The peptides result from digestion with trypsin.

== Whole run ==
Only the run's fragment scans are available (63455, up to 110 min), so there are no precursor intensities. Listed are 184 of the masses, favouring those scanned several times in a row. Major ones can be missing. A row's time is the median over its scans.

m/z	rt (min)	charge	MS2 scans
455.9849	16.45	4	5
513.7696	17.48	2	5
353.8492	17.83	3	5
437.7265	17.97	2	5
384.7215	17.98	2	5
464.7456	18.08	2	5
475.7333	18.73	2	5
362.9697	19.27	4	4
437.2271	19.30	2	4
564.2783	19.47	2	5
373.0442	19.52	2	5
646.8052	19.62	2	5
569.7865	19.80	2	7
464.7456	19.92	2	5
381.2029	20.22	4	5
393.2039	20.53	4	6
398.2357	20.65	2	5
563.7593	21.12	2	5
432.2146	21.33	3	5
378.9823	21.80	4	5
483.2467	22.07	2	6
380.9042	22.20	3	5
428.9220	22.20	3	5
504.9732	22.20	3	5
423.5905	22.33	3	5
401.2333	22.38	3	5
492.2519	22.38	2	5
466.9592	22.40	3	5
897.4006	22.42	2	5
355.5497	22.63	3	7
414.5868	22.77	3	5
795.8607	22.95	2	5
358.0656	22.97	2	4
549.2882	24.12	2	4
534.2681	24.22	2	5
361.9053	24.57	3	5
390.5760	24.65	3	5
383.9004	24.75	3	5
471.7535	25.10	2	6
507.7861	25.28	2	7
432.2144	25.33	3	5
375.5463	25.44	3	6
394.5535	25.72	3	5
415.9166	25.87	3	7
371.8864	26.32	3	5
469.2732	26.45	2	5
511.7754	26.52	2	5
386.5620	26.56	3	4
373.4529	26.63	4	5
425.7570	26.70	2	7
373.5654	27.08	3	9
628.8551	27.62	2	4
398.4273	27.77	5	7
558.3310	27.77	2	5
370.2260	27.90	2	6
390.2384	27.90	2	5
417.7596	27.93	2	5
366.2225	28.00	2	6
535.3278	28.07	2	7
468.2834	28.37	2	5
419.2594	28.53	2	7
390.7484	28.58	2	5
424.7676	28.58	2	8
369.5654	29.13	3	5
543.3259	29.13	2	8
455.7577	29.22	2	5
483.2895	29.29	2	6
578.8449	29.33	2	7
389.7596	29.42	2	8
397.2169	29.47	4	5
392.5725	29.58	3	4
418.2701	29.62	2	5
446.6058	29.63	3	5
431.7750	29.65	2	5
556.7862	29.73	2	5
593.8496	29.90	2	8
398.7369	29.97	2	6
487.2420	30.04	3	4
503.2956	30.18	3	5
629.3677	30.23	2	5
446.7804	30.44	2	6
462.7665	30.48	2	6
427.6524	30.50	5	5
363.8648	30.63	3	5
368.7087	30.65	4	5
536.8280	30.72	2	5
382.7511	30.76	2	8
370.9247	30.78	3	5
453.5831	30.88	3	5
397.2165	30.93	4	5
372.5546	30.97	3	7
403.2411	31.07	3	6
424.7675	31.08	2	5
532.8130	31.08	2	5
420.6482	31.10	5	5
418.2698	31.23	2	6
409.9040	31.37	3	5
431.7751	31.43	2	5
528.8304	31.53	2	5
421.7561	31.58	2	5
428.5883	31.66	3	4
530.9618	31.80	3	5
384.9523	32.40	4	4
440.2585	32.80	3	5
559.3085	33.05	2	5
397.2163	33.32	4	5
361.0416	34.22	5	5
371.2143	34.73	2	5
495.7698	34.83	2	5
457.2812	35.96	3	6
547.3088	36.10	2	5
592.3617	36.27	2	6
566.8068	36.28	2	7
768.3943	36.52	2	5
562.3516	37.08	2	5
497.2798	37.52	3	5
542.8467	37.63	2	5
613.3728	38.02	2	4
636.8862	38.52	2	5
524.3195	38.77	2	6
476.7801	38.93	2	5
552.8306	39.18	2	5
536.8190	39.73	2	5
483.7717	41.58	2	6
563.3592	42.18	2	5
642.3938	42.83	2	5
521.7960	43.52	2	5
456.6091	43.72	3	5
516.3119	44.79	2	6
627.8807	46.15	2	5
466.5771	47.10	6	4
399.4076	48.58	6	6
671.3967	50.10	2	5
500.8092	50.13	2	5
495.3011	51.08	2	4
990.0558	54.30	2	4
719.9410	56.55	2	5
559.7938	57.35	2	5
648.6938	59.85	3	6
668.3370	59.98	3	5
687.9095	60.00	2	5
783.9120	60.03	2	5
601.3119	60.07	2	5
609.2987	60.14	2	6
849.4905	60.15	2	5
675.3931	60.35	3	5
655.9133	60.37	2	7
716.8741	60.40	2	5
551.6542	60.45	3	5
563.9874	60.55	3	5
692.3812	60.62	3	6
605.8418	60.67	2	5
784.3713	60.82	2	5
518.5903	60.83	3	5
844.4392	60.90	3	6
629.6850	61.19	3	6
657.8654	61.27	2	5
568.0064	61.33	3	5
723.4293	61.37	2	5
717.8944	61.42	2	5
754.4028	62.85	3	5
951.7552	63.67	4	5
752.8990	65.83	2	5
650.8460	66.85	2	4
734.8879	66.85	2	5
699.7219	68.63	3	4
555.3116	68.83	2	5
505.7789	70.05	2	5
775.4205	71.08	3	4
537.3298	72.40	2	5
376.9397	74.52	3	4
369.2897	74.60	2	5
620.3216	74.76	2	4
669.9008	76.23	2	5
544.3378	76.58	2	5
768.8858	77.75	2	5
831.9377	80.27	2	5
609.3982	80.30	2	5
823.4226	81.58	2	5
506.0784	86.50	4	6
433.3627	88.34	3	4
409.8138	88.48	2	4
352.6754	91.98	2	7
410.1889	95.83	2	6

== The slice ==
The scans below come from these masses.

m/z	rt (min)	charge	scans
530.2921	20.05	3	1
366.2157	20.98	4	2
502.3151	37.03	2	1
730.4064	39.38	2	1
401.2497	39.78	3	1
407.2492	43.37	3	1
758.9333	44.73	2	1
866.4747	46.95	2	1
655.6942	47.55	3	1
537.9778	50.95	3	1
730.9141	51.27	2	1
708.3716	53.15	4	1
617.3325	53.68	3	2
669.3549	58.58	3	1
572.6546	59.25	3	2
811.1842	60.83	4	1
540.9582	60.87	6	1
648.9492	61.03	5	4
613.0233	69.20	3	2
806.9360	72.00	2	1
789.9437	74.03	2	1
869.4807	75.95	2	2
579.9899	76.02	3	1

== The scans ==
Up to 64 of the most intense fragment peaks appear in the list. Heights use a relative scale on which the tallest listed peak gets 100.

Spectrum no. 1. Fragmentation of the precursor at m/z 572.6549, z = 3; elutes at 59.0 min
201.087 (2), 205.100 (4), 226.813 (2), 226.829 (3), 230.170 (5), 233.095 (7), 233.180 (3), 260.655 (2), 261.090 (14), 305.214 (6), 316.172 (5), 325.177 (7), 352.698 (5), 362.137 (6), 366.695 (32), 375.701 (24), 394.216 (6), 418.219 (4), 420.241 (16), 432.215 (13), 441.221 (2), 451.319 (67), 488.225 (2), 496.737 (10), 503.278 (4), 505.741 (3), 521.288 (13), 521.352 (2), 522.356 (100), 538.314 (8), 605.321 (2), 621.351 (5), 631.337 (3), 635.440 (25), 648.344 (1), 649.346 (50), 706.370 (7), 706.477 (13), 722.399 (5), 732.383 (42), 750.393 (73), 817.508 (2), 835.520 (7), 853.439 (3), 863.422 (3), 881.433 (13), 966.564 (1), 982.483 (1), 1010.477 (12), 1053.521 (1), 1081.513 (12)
Leading candidate: [+304.2071]-DTQTMEALAK[+304.2071]
Confidence in the match: 0.98
Annotation: {"201.09": "EA internal", "205.10": "TM-CO internal", "233.10": "TM internal", "261.09": "ME internal", "305.21": "tag ion", "362.14": "TME internal", "420.24": "b1", "451.32": "y1", "503.28": "b2-H2O", "521.29": "b2", "522.36": "y2", "621.35": "a3", "631.34": "b3-H2O", "635.44": "y3", "649.35": "b3", "706.48": "y4", "722.40": "a4", "732.38": "b4-H2O", "750.39": "b4", "817.51": "y5-H2O", "835.52": "y5", "853.44": "a5", "863.42": "b5-H2O", "881.43": "b5", "966.56": "y6", "982.48": "a6", "1010.48": "b6", "1053.52": "a7", "1081.51": "b7"}

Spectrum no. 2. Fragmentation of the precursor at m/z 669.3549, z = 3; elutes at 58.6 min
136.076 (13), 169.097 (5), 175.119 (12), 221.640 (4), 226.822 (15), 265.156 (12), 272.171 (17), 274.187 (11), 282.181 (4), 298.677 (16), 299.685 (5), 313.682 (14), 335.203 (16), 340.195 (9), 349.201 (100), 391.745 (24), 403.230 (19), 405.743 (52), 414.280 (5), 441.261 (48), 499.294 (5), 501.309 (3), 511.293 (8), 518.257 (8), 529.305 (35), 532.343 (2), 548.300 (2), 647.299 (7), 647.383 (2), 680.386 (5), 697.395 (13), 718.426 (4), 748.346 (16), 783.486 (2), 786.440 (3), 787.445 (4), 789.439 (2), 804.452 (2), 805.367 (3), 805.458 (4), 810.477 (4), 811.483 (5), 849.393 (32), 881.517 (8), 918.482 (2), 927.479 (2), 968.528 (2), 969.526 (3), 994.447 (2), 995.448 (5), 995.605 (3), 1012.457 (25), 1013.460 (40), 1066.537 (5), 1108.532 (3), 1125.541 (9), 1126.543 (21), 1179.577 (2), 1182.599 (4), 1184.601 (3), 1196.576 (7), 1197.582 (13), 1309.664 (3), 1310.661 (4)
Leading candidate: [+304.2071]-HSPALALYTTEDVER
Confidence in the match: 0.99
Annotation: {"136.08": "imm(Y)", "169.10": "PA internal", "175.12": "y1", "221.64": "b1++", "265.16": "b2++", "282.18": "PAL internal", "313.68": "b3++", "340.20": "b4-H2O++", "349.20": "b4++", "403.23": "y3", "405.74": "b5++", "414.28": "a1", "441.26": "b6++", "501.31": "a2", "511.29": "b2-H2O", "518.26": "y4", "529.31": "b2", "647.30": "y5", "680.39": "b10++", "697.40": "b4", "748.35": "y6", "810.48": "b5", "849.39": "y7", "881.52": "b6", "994.45": "y8-H2O", "1012.46": "y8", "1125.54": "y9", "1196.58": "y10", "1309.66": "y11", "1310.66": "y11 13C"}

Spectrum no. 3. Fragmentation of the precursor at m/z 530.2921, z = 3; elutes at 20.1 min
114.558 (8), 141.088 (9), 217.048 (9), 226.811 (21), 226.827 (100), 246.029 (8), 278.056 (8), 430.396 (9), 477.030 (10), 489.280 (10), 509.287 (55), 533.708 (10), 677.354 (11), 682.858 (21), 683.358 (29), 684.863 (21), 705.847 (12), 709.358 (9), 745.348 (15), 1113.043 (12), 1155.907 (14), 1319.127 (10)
Leading candidate: not identified

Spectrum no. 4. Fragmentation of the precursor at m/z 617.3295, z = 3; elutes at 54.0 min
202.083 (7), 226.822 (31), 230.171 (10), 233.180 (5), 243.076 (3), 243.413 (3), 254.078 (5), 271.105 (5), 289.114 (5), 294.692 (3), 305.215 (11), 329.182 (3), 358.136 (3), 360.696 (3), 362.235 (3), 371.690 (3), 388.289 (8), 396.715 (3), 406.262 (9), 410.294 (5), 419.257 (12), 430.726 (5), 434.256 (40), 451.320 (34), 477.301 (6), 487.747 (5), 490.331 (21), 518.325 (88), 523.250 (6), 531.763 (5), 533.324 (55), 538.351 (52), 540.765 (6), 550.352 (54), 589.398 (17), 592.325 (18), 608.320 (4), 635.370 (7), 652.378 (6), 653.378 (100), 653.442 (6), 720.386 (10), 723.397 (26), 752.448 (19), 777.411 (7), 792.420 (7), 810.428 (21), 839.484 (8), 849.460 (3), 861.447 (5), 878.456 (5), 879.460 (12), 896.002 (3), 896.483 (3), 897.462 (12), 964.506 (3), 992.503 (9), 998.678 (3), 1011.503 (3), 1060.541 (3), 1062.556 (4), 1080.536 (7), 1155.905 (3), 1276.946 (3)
Leading candidate: [+304.2071]-EVW[+3.9949]SSNSVDSK[+304.2071]
Confidence in the match: 0.90
Annotation: {"202.08": "SN internal", "271.11": "SSN-H2O internal", "289.11": "SSN internal", "305.22": "tag ion", "406.26": "a1", "434.26": "b1", "451.32": "y1", "533.32": "b2", "538.35": "y2", "635.37": "y3-H2O", "653.38": "y3", "723.40": "b3", "752.45": "y4", "792.42": "b4-H2O", "810.43": "b4", "839.48": "y5", "897.46": "b5", "1011.50": "b6"}

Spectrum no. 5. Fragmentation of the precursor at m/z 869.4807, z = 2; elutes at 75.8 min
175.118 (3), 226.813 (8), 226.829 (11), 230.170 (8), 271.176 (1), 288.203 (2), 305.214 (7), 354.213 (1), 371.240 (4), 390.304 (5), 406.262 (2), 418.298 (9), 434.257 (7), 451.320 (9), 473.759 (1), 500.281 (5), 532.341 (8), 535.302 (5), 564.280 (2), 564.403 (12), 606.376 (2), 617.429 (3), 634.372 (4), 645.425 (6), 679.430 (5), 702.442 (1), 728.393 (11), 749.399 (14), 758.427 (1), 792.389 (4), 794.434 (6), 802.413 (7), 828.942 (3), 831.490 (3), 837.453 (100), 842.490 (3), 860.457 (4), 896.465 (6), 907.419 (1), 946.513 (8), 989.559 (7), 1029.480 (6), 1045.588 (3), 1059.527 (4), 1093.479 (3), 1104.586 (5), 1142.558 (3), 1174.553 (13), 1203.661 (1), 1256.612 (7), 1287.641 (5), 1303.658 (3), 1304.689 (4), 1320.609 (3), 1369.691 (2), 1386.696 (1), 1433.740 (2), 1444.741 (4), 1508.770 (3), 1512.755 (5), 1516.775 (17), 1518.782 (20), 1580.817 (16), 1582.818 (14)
Leading candidate: [+304.2071]-ETVDFYDLK[+304.2071]
Confidence in the match: 0.99
Annotation: {"305.21": "tag ion", "406.26": "a1", "434.26": "b1", "451.32": "y1", "535.30": "b2", "564.40": "y2", "606.38": "a3", "634.37": "b3", "679.43": "y3", "749.40": "b4", "842.49": "y4", "896.47": "b5", "989.56": "y5", "1059.53": "b6", "1104.59": "y6", "1174.55": "b7", "1203.66": "y7", "1287.64": "b8", "1304.69": "y8"}
Probably mixed in: [+304.2071]-LNIGEDVEEM[+15.9949]LR (2+, m/z 869.45): y1 175.12, y2 288.20, b2 532.34, y4 564.28, b3 645.43, b4 702.44, y6 792.39, b5 831.49, y7 907.42, b6 946.51, b7 1045.59, y9 1093.48, b9 1303.66, y11 1320.61

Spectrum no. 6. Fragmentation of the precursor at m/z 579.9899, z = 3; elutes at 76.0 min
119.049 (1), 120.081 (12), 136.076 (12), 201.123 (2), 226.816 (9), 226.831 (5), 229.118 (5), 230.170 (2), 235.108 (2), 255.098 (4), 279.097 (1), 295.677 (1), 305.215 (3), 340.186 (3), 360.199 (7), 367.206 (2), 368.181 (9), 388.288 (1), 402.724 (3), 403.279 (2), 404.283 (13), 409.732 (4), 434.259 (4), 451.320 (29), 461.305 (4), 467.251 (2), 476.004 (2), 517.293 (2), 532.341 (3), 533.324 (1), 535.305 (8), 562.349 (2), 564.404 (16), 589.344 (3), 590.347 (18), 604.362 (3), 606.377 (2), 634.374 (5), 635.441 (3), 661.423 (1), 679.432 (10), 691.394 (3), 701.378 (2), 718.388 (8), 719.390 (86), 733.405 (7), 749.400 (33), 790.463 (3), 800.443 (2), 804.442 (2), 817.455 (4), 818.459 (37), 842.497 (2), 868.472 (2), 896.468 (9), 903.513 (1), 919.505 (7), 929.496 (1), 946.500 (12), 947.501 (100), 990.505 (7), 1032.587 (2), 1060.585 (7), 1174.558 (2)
Same neutral mass as scan 5, in a different charge state and at about the same time. Shared peaks include that scan's b3, b4, b5, b7, y1, y2, y3 and y4.
Leading candidate: [+304.2071]-ETVDFYDLK[+304.2071]
Confidence in the match: 0.99
Annotation: {"120.08": "imm(F)", "136.08": "imm(Y)", "305.22": "tag ion", "434.26": "b1", "451.32": "y1", "517.29": "b2-H2O", "535.31": "b2", "564.40": "y2", "606.38": "a3", "634.37": "b3", "661.42": "y3-H2O", "679.43": "y3", "749.40": "b4", "842.50": "y4", "868.47": "a5", "896.47": "b5", "1174.56": "b7"}

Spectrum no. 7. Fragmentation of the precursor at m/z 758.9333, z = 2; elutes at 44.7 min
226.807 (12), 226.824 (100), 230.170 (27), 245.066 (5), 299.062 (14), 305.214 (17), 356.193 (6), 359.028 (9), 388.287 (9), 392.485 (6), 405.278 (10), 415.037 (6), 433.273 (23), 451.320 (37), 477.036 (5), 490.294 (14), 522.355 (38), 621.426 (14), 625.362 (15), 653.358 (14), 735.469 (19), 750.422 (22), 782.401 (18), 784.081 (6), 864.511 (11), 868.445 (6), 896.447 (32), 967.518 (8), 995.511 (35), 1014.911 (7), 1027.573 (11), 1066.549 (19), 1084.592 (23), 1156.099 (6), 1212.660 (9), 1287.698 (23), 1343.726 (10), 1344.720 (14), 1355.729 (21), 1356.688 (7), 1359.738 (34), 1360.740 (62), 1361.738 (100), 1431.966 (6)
Leading candidate: [+304.2071]-QGYENVAK[+304.2071]
Confidence in the match: 0.99
Annotation: {"305.21": "tag ion", "405.28": "a1", "433.27": "b1", "451.32": "y1", "490.29": "b2", "522.36": "y2", "621.43": "y3", "625.36": "a3", "653.36": "b3", "735.47": "y4", "750.42": "prec-NH3++", "782.40": "b4", "864.51": "y5", "868.45": "a5", "896.45": "b5", "967.52": "a6", "995.51": "b6", "1027.57": "y6", "1066.55": "b7", "1084.59": "y7"}

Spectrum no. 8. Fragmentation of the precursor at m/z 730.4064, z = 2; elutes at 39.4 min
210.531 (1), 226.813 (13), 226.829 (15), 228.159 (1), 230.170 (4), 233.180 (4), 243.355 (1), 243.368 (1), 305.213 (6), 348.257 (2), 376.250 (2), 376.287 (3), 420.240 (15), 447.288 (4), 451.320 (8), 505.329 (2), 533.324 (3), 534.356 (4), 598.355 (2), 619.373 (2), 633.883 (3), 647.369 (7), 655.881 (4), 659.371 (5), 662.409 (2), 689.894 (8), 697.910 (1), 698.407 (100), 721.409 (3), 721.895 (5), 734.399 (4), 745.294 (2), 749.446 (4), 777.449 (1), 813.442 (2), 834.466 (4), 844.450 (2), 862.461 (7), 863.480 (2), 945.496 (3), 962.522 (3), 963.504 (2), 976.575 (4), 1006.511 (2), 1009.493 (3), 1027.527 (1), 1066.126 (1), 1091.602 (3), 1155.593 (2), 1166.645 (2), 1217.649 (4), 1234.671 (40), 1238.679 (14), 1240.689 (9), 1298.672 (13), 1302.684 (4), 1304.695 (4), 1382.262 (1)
Leading candidate: [+304.2071]-DLNSQM[+15.9949]K[+304.2071]
Confidence in the match: 0.99
Annotation: {"305.21": "tag ion", "420.24": "b1", "451.32": "y1", "505.33": "a2", "533.32": "b2", "534.36": "y2-CH4SO", "598.36": "y2", "619.37": "a3", "647.37": "b3", "698.41": "prec-CH4SO++", "721.41": "prec-H2O++", "721.90": "prec-NH3++", "734.40": "b4", "749.45": "y4-CH4SO", "813.44": "y4", "834.47": "a5", "844.45": "b5-H2O", "862.46": "b5", "945.50": "b6-CH4SO", "976.58": "y6-CH4SO", "1009.49": "b6"}

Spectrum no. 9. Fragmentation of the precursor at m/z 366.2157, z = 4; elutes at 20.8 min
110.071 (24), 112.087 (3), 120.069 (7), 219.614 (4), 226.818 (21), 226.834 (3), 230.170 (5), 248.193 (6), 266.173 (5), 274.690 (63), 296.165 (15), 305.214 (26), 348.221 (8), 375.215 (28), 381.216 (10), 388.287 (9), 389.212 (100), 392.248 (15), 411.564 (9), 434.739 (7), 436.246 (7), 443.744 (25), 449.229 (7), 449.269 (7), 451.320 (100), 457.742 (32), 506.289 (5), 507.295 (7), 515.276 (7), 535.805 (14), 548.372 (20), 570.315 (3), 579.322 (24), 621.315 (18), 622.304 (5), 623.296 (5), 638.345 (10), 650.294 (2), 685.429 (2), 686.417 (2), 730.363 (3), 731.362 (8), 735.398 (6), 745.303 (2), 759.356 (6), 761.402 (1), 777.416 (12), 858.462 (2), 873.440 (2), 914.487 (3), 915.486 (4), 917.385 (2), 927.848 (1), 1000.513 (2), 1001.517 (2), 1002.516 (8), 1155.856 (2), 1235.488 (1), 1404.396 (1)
Leading candidate: [+304.2071]-SGGDRHPK[+304.2071]
Confidence in the match: 0.99
Annotation: {"110.07": "imm(H)", "112.09": "imm(R-NH3)", "274.69": "y2++", "305.21": "tag ion", "389.21": "b5++", "392.25": "b1", "449.23": "b6-NH3++", "449.27": "b2", "451.32": "y1", "457.74": "b6++", "506.29": "b3", "507.30": "y6++", "535.81": "y7++", "548.37": "y2", "621.32": "b4", "685.43": "y3", "777.42": "b5"}

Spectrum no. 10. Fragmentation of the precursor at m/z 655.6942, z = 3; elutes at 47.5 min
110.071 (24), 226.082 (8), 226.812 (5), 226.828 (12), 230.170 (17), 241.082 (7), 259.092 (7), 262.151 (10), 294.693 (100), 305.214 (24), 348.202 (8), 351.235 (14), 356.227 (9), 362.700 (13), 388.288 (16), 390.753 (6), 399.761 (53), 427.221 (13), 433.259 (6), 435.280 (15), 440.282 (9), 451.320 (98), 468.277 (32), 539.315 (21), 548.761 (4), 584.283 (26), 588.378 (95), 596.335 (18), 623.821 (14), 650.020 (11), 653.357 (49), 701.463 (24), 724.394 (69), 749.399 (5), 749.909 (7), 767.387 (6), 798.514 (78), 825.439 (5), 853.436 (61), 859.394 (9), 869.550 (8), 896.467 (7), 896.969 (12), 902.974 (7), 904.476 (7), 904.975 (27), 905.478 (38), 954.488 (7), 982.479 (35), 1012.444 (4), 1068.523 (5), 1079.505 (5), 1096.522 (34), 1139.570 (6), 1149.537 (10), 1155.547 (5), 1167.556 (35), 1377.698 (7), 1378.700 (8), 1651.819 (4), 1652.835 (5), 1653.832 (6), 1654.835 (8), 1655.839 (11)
Leading candidate: [+304.2071]-YAGGAEENAPLHK[+304.2071]
Confidence in the match: 0.99
Annotation: {"110.07": "imm(H)", "241.08": "EE-H2O internal", "259.09": "EE internal", "294.69": "y2++", "305.21": "tag ion", "348.20": "PLH internal", "351.24": "y3++", "399.76": "y4++", "435.28": "y5++", "440.28": "a1", "451.32": "y1", "468.28": "b1", "539.32": "b2", "588.38": "y2", "596.34": "b3", "650.02": "prec-NH3+++", "653.36": "b4", "701.46": "y3", "724.39": "b5", "749.40": "y12++", "798.51": "y4", "825.44": "a6", "853.44": "b6", "869.55": "y5", "954.49": "a7", "982.48": "b7", "1068.52": "a8", "1079.51": "b8-NH3", "1096.52": "b8", "1139.57": "a9", "1167.56": "b9", "1377.70": "b11", "1378.70": "b11 13C"}

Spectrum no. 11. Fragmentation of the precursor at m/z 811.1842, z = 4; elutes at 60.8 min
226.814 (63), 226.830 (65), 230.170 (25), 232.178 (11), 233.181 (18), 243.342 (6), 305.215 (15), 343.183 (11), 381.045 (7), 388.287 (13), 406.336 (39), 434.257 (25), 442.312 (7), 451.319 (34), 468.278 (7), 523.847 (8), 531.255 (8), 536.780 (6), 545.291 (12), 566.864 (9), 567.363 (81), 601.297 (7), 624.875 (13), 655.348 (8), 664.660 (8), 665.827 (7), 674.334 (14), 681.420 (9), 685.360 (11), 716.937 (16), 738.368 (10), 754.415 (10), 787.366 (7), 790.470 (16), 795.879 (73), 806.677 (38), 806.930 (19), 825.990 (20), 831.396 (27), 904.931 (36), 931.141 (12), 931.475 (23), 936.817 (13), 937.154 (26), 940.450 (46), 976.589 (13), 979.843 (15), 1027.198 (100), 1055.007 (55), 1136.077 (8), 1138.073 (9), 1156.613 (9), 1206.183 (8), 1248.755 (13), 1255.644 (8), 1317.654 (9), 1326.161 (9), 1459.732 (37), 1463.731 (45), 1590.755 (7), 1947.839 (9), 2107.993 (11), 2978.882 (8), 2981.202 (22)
Leading candidate: [+304.2071]-EHNFTREEQDAFAIDSYK[+304.2071]K[+304.2071] via the M+1 peak
Confidence in the match: 0.99
Annotation: {"305.22": "tag ion", "343.18": "b3++", "434.26": "b1", "442.31": "y2++", "451.32": "y1", "523.85": "y3++", "536.78": "b6-NH3++", "545.29": "b6++", "567.36": "y4++", "601.30": "b7-NH3++", "624.88": "y5++", "665.83": "b8-NH3++", "674.33": "b8++", "681.42": "y6++", "685.36": "b3", "716.94": "y7++", "738.37": "b9++", "787.37": "b10-NH3++", "790.47": "y8++", "795.88": "b10++", "806.68": "prec-NH3++++", "806.93": "prec-NH3++++ 13C", "825.99": "y9++", "831.40": "b11++", "904.93": "b12++", "940.45": "b13++", "1248.76": "y5", "1590.76": "b10", "2107.99": "b15"}

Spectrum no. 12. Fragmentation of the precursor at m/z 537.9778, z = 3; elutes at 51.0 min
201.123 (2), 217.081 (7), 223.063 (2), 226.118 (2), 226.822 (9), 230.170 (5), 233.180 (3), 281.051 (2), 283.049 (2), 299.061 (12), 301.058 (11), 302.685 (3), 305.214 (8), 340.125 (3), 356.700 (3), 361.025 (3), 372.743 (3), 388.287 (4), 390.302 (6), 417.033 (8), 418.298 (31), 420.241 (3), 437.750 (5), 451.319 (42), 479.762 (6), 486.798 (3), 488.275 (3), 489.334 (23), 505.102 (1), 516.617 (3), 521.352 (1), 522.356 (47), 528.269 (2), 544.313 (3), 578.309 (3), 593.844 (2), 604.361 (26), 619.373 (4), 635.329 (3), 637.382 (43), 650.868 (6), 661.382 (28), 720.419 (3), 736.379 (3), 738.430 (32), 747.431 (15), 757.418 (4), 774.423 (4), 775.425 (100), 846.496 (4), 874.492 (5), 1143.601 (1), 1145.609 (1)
Leading candidate: [+304.2071]-IADGNVTDAK[+304.2071]
Confidence in the match: 0.99
Annotation: {"201.12": "VT internal", "217.08": "TD internal", "305.21": "tag ion", "390.30": "a1", "418.30": "b1", "451.32": "y1", "489.33": "b2", "522.36": "y2", "604.36": "b3", "619.37": "y3-H2O", "637.38": "y3", "661.38": "b4", "720.42": "y4-H2O", "738.43": "y4", "747.43": "a5", "757.42": "b5-H2O", "775.43": "b5", "846.50": "a6", "874.49": "b6", "1143.60": "b9-H2O"}

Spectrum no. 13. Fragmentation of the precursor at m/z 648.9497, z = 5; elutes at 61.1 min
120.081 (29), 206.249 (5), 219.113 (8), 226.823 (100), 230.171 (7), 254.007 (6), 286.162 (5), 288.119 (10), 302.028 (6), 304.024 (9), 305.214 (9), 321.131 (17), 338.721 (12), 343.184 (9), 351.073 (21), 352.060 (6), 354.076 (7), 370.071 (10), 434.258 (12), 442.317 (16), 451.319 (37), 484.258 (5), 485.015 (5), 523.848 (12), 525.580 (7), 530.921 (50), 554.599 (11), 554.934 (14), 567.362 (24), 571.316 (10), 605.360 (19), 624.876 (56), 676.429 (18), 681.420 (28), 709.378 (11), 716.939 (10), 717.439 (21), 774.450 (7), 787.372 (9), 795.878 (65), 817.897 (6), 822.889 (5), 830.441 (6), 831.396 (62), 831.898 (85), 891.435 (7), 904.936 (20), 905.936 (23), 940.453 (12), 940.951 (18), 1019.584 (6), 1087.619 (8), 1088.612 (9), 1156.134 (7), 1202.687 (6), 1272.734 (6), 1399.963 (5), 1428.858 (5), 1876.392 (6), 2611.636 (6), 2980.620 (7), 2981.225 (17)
Leading candidate: [+304.2071]-EHNFTREEQDAFAIDSYK[+304.2071]K[+304.2071]
Confidence in the match: 0.99
Annotation: {"120.08": "imm(F)", "219.11": "AF internal", "286.16": "b2++", "305.21": "tag ion", "343.18": "b3++", "434.26": "b1", "442.32": "y2++", "451.32": "y1", "523.85": "y3++", "530.92": "b10+++", "554.60": "b11+++", "554.93": "b11+++ 13C", "567.36": "y4++", "571.32": "b2", "624.88": "y5++", "681.42": "y6++", "716.94": "y7++", "787.37": "b10-NH3++", "795.88": "b10++", "822.89": "b11-NH3++", "831.40": "b11++", "831.90": "b11++ 13C", "904.94": "b12++", "940.45": "b13++", "940.95": "b13++ 13C"}

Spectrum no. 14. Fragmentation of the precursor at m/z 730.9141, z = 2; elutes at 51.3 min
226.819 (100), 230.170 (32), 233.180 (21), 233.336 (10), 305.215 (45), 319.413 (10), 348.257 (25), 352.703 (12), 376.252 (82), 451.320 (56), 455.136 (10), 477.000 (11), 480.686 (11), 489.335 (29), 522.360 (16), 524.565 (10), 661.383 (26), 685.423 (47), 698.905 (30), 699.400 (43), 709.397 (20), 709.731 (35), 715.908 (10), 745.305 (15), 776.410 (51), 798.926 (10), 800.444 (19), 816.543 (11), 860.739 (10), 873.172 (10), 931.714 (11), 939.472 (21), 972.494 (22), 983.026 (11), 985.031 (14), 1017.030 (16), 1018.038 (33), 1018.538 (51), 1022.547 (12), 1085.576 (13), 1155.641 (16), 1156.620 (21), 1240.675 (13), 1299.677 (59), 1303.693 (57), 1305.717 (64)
Leading candidate: [+304.2071]-AIGDDYAK[+304.2071]
Confidence in the match: 0.99
Annotation: {"305.22": "tag ion", "348.26": "a1", "376.25": "b1", "451.32": "y1", "489.34": "b2", "522.36": "y2", "661.38": "b4", "685.42": "y3", "776.41": "b5", "800.44": "y4", "939.47": "b6", "972.49": "y6", "1085.58": "y7"}

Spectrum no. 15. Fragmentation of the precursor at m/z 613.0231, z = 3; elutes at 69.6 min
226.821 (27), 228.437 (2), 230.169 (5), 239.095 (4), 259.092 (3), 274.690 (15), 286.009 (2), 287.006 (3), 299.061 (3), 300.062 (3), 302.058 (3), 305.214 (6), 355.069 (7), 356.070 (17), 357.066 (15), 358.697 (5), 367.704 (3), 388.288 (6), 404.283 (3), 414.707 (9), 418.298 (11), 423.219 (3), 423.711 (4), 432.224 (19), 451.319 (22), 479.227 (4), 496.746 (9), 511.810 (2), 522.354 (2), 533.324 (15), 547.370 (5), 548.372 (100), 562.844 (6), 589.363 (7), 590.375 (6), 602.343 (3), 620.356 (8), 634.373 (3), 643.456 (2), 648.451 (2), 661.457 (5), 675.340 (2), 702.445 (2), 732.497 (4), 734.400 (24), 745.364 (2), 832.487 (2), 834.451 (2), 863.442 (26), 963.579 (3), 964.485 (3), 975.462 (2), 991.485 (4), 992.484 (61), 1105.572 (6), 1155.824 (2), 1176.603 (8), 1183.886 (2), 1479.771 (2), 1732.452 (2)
Leading candidate: [+304.2071]-IN[+0.9840]SNEELALPK[+304.2071]
Confidence in the match: 0.99
Annotation: {"259.09": "EE internal", "274.69": "y2++", "305.21": "tag ion", "418.30": "b1", "451.32": "y1", "533.32": "b2", "548.37": "y2", "602.34": "b3-H2O", "620.36": "b3", "661.46": "y3", "732.50": "y4", "734.40": "b4", "863.44": "b5", "964.49": "a6", "975.46": "b6-NH3", "992.48": "b6", "1105.57": "b7", "1176.60": "b8"}

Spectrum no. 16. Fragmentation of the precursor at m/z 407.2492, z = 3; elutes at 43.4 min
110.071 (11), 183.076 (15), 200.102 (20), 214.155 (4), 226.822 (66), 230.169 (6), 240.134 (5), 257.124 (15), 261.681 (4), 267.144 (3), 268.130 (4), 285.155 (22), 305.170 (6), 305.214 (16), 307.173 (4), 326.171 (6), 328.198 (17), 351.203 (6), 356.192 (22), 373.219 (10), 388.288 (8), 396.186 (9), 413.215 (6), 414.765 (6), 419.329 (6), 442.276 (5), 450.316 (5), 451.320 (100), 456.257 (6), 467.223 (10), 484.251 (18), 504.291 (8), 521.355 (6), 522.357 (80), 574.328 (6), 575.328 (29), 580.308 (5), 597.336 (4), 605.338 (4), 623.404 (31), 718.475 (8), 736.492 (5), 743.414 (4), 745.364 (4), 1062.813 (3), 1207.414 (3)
Leading candidate: AQGVQLTAK[+304.2071]
Confidence in the match: 0.99
Annotation: {"183.08": "b2-NH3", "200.10": "b2", "257.12": "b3", "261.68": "y2++", "285.16": "QGV internal", "305.21": "tag ion", "328.20": "a4", "356.19": "b4", "413.22": "QGVQ internal", "451.32": "y1", "456.26": "a5", "467.22": "b5-NH3", "484.25": "b5", "522.36": "y2", "580.31": "b6-NH3", "597.34": "b6", "623.40": "y3", "718.48": "y4-H2O", "736.49": "y4"}

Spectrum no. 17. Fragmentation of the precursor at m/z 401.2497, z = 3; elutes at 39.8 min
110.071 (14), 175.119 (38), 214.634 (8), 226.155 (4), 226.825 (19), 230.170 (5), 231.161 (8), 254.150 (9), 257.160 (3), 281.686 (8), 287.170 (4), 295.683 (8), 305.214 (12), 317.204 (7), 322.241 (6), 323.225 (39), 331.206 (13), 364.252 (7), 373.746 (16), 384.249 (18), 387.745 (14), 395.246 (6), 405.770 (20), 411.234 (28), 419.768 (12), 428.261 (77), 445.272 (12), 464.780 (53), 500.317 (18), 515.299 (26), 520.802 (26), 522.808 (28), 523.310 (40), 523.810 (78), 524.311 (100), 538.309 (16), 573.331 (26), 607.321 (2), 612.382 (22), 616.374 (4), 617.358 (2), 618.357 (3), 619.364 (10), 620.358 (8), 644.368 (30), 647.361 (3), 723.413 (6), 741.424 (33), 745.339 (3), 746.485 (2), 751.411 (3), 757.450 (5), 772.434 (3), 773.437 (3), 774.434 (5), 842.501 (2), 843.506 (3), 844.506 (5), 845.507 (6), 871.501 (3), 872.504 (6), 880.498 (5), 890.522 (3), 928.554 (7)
Leading candidate: [+304.2071]-REAIPGVR
Confidence in the match: 0.99
Annotation: {"175.12": "y1", "214.63": "y4++", "231.16": "b1++", "254.15": "PGV internal", "257.16": "y2-NH3", "287.17": "b2-NH3++", "295.68": "b2++", "305.21": "tag ion", "331.21": "y3", "387.75": "b4++", "395.25": "prec-H2O+++", "411.23": "y4-NH3", "428.26": "y4", "464.78": "b6++", "573.33": "b2-NH3", "612.38": "y6", "644.37": "b3-NH3", "723.41": "y7-H2O", "741.42": "y7", "757.45": "b4-NH3", "928.55": "b6"}

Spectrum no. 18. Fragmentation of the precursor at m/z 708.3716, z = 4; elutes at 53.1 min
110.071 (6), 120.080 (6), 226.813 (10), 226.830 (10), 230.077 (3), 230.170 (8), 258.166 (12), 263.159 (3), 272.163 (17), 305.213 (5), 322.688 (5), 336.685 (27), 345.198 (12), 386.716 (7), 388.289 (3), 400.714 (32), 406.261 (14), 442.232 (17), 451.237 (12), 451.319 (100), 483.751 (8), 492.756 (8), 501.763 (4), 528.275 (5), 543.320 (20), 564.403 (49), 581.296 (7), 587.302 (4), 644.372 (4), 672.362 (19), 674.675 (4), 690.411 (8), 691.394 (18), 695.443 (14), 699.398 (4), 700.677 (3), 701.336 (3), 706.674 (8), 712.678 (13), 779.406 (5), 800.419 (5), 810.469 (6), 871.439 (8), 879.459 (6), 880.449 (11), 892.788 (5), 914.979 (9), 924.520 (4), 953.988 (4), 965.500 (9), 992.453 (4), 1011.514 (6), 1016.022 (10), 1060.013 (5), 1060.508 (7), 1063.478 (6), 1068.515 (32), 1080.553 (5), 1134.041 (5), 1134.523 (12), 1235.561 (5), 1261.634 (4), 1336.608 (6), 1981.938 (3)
Leading candidate: [+304.2071]-THEQTTAAERQTTFNDMIK[+304.2071]
Confidence in the match: 0.99
Annotation: {"110.07": "imm(H)", "120.08": "imm(F)", "230.08": "ND internal", "263.16": "b2-H2O++", "272.16": "b2++", "305.21": "tag ion", "336.69": "b3++", "400.71": "b4++", "406.26": "b1", "442.23": "b5-H2O++", "451.24": "b5++", "451.32": "y1", "492.76": "b6-H2O++", "501.76": "b6++", "528.28": "b7-H2O++", "543.32": "b2", "564.40": "y2", "587.30": "b13+++", "644.37": "a3", "672.36": "b3", "695.44": "y3", "712.68": "b16+++", "779.41": "b11++", "800.42": "b4", "810.47": "y4", "871.44": "b13-H2O++", "879.46": "y12++", "880.45": "b13++", "914.98": "y13++", "924.52": "y5", "953.99": "b14++", "965.50": "y14++", "1016.02": "y15++", "1068.52": "b16++", "1134.04": "b17++"}

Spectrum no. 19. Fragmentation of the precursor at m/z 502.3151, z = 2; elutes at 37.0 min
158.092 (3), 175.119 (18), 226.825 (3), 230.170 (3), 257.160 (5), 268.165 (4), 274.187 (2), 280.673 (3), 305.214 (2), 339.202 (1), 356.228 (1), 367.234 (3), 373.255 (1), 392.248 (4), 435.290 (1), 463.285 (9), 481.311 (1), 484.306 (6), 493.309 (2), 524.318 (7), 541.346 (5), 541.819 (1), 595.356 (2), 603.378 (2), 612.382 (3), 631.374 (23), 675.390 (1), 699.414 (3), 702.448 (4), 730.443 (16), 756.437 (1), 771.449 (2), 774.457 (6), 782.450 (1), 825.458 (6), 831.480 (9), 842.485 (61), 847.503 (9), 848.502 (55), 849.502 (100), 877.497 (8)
Leading candidate: [+304.2071]-SAPAVVR
Confidence in the match: 0.99
Annotation: {"158.09": "y1-NH3", "175.12": "y1", "257.16": "y2-NH3", "268.17": "PAV internal", "274.19": "y2", "305.21": "tag ion", "339.20": "APAV internal", "356.23": "y3-NH3", "367.23": "PAVV internal", "373.26": "y3", "392.25": "b1", "435.29": "a2", "463.29": "b2", "493.31": "prec-H2O++", "524.32": "y5-NH3", "541.35": "y5", "595.36": "y6-NH3", "603.38": "a4", "612.38": "y6", "631.37": "b4", "702.45": "a5", "730.44": "b5"}

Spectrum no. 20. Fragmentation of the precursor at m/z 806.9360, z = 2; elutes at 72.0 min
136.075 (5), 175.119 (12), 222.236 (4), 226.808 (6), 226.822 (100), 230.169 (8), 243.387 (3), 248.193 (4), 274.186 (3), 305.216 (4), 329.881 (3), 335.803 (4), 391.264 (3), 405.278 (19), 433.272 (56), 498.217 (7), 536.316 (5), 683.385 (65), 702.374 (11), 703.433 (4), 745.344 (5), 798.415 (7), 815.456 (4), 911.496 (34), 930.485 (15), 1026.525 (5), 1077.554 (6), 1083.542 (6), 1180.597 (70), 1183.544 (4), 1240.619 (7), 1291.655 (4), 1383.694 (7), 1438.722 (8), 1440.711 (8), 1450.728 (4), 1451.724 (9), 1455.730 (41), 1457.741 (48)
Leading candidate: [+304.2071]-QPGDIDFYVVR
Confidence in the match: 0.99
Annotation: {"136.08": "imm(Y)", "175.12": "y1", "274.19": "y2", "305.22": "tag ion", "405.28": "a1", "433.27": "b1", "498.22": "PGDID internal", "536.32": "y4", "683.39": "y5", "702.37": "b4", "798.42": "y6", "815.46": "b5", "911.50": "y7", "930.49": "b6", "1026.53": "y8", "1077.55": "b7", "1083.54": "y9", "1180.60": "y10", "1240.62": "b8"}

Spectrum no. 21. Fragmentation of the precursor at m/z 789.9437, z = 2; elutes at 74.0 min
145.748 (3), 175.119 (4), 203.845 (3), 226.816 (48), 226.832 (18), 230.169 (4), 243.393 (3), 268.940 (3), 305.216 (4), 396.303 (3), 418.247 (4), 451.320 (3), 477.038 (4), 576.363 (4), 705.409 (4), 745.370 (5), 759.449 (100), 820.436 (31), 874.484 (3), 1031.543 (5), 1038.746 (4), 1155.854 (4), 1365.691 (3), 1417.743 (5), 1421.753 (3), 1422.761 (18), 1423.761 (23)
Leading candidate: [+304.2071]-GTLEDPNLFIR
Confidence in the match: 0.99
Annotation: {"175.12": "y1", "305.22": "tag ion", "418.25": "y3-NH3", "576.36": "b3", "705.41": "b4", "759.45": "y6", "820.44": "b5", "874.48": "y7"}

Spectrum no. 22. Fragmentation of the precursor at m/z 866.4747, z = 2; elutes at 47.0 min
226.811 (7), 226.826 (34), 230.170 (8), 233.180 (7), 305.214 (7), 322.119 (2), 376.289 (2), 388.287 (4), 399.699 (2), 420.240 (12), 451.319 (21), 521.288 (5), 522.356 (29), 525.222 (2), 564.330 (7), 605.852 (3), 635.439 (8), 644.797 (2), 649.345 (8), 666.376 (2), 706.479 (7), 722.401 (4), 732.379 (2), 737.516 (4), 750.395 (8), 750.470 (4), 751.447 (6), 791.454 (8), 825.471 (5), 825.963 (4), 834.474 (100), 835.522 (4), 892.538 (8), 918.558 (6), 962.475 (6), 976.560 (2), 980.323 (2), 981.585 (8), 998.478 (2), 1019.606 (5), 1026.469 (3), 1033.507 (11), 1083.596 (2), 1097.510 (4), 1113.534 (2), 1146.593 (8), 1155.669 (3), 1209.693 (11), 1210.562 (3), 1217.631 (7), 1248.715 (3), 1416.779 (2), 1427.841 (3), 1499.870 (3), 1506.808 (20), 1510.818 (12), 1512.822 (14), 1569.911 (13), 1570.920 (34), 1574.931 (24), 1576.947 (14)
Against scan 1, this peptide measures about 15.99 Da heavier. The peaks in common include that scan's b2, b3, b4, y1, y2, y3, y4 and y5. Moved by the same mass: that scan's b6 to 1026.47, b7 to 1097.51.
Leading candidate: [+304.2071]-DTQTM[+15.9949]EALAK[+304.2071]
Confidence in the match: 0.99
Annotation: {"305.21": "tag ion", "420.24": "b1", "451.32": "y1", "521.29": "b2", "522.36": "y2", "635.44": "y3", "649.35": "b3", "706.48": "y4", "722.40": "a4", "732.38": "b4-H2O", "750.40": "b4", "834.47": "prec-CH4SO++", "835.52": "y5", "918.56": "y6-CH4SO", "962.48": "b6-CH4SO", "998.48": "a6", "1019.61": "y7-CH4SO", "1026.47": "b6", "1033.51": "b7-CH4SO", "1083.60": "y7", "1097.51": "b7", "1146.59": "b8-CH4SO", "1217.63": "b9-CH4SO", "1248.72": "y9-CH4SO"}

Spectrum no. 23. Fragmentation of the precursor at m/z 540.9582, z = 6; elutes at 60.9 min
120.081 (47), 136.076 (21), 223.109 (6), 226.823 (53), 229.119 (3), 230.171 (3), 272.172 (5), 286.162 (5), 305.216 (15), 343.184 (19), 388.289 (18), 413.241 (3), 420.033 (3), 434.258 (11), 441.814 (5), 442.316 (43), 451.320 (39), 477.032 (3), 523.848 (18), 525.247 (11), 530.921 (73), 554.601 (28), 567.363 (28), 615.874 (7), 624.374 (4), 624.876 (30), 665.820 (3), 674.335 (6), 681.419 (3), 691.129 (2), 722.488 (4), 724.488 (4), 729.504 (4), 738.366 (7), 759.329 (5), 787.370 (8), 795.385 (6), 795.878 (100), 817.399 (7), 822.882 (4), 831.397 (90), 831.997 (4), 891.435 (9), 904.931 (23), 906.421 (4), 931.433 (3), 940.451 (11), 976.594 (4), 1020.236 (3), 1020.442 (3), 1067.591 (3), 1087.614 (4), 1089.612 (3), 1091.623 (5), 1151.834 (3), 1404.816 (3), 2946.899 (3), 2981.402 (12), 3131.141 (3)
Same neutral mass as scan 13, in a different charge state and at about the same time. The peaks in common include that scan's b12++, b13++, y1, y2++, y3++, y4++, y5++ and y6++.
Leading candidate: [+304.2071]-EHNFTREEQDAFAIDSYK[+304.2071]K[+304.2071]
Confidence in the match: 0.99
Annotation: {"120.08": "imm(F)", "136.08": "imm(Y)", "229.12": "ID internal", "286.16": "b2++", "305.22": "tag ion", "343.18": "b3++", "434.26": "b1", "442.32": "y2++", "451.32": "y1", "523.85": "y3++", "530.92": "b10+++", "554.60": "b11+++", "567.36": "y4++", "615.87": "y5-H2O++", "624.88": "y5++", "665.82": "b8-NH3++", "674.34": "b8++", "681.42": "y6++", "738.37": "b9++", "787.37": "b10-NH3++", "795.88": "b10++", "822.88": "b11-NH3++", "831.40": "b11++", "904.93": "b12++", "940.45": "b13++"}

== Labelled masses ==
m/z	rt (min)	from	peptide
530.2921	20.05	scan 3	no label
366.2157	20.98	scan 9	[+304.2071]-SGGDRHPK[+304.2071]
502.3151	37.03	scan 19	[+304.2071]-SAPAVVR
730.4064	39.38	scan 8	[+304.2071]-DLNSQM[+15.9949]K[+304.2071]
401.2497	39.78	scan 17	[+304.2071]-REAIPGVR
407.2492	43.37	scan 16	AQGVQLTAK[+304.2071]
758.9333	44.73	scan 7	[+304.2071]-QGYENVAK[+304.2071]
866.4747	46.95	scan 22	[+304.2071]-DTQTM[+15.9949]EALAK[+304.2071]
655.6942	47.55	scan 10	[+304.2071]-YAGGAEENAPLHK[+304.2071]
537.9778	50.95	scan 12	[+304.2071]-IADGNVTDAK[+304.2071]
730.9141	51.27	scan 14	[+304.2071]-AIGDDYAK[+304.2071]
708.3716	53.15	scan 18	[+304.2071]-THEQTTAAERQTTFNDMIK[+304.2071]
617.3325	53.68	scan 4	[+304.2071]-EVW[+3.9949]SSNSVDSK[+304.2071]
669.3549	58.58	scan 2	[+304.2071]-HSPALALYTTEDVER
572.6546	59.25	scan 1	[+304.2071]-DTQTMEALAK[+304.2071]
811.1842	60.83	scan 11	[+304.2071]-EHNFTREEQDAFAIDSYK[+304.2071]K[+304.2071] via the M+1 peak
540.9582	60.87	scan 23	[+304.2071]-EHNFTREEQDAFAIDSYK[+304.2071]K[+304.2071]
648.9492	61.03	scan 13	[+304.2071]-EHNFTREEQDAFAIDSYK[+304.2071]K[+304.2071]
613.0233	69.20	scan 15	[+304.2071]-IN[+0.9840]SNEELALPK[+304.2071]
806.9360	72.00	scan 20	[+304.2071]-QPGDIDFYVVR
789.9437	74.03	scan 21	[+304.2071]-GTLEDPNLFIR
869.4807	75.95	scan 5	[+304.2071]-ETVDFYDLK[+304.2071]
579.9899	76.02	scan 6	[+304.2071]-ETVDFYDLK[+304.2071]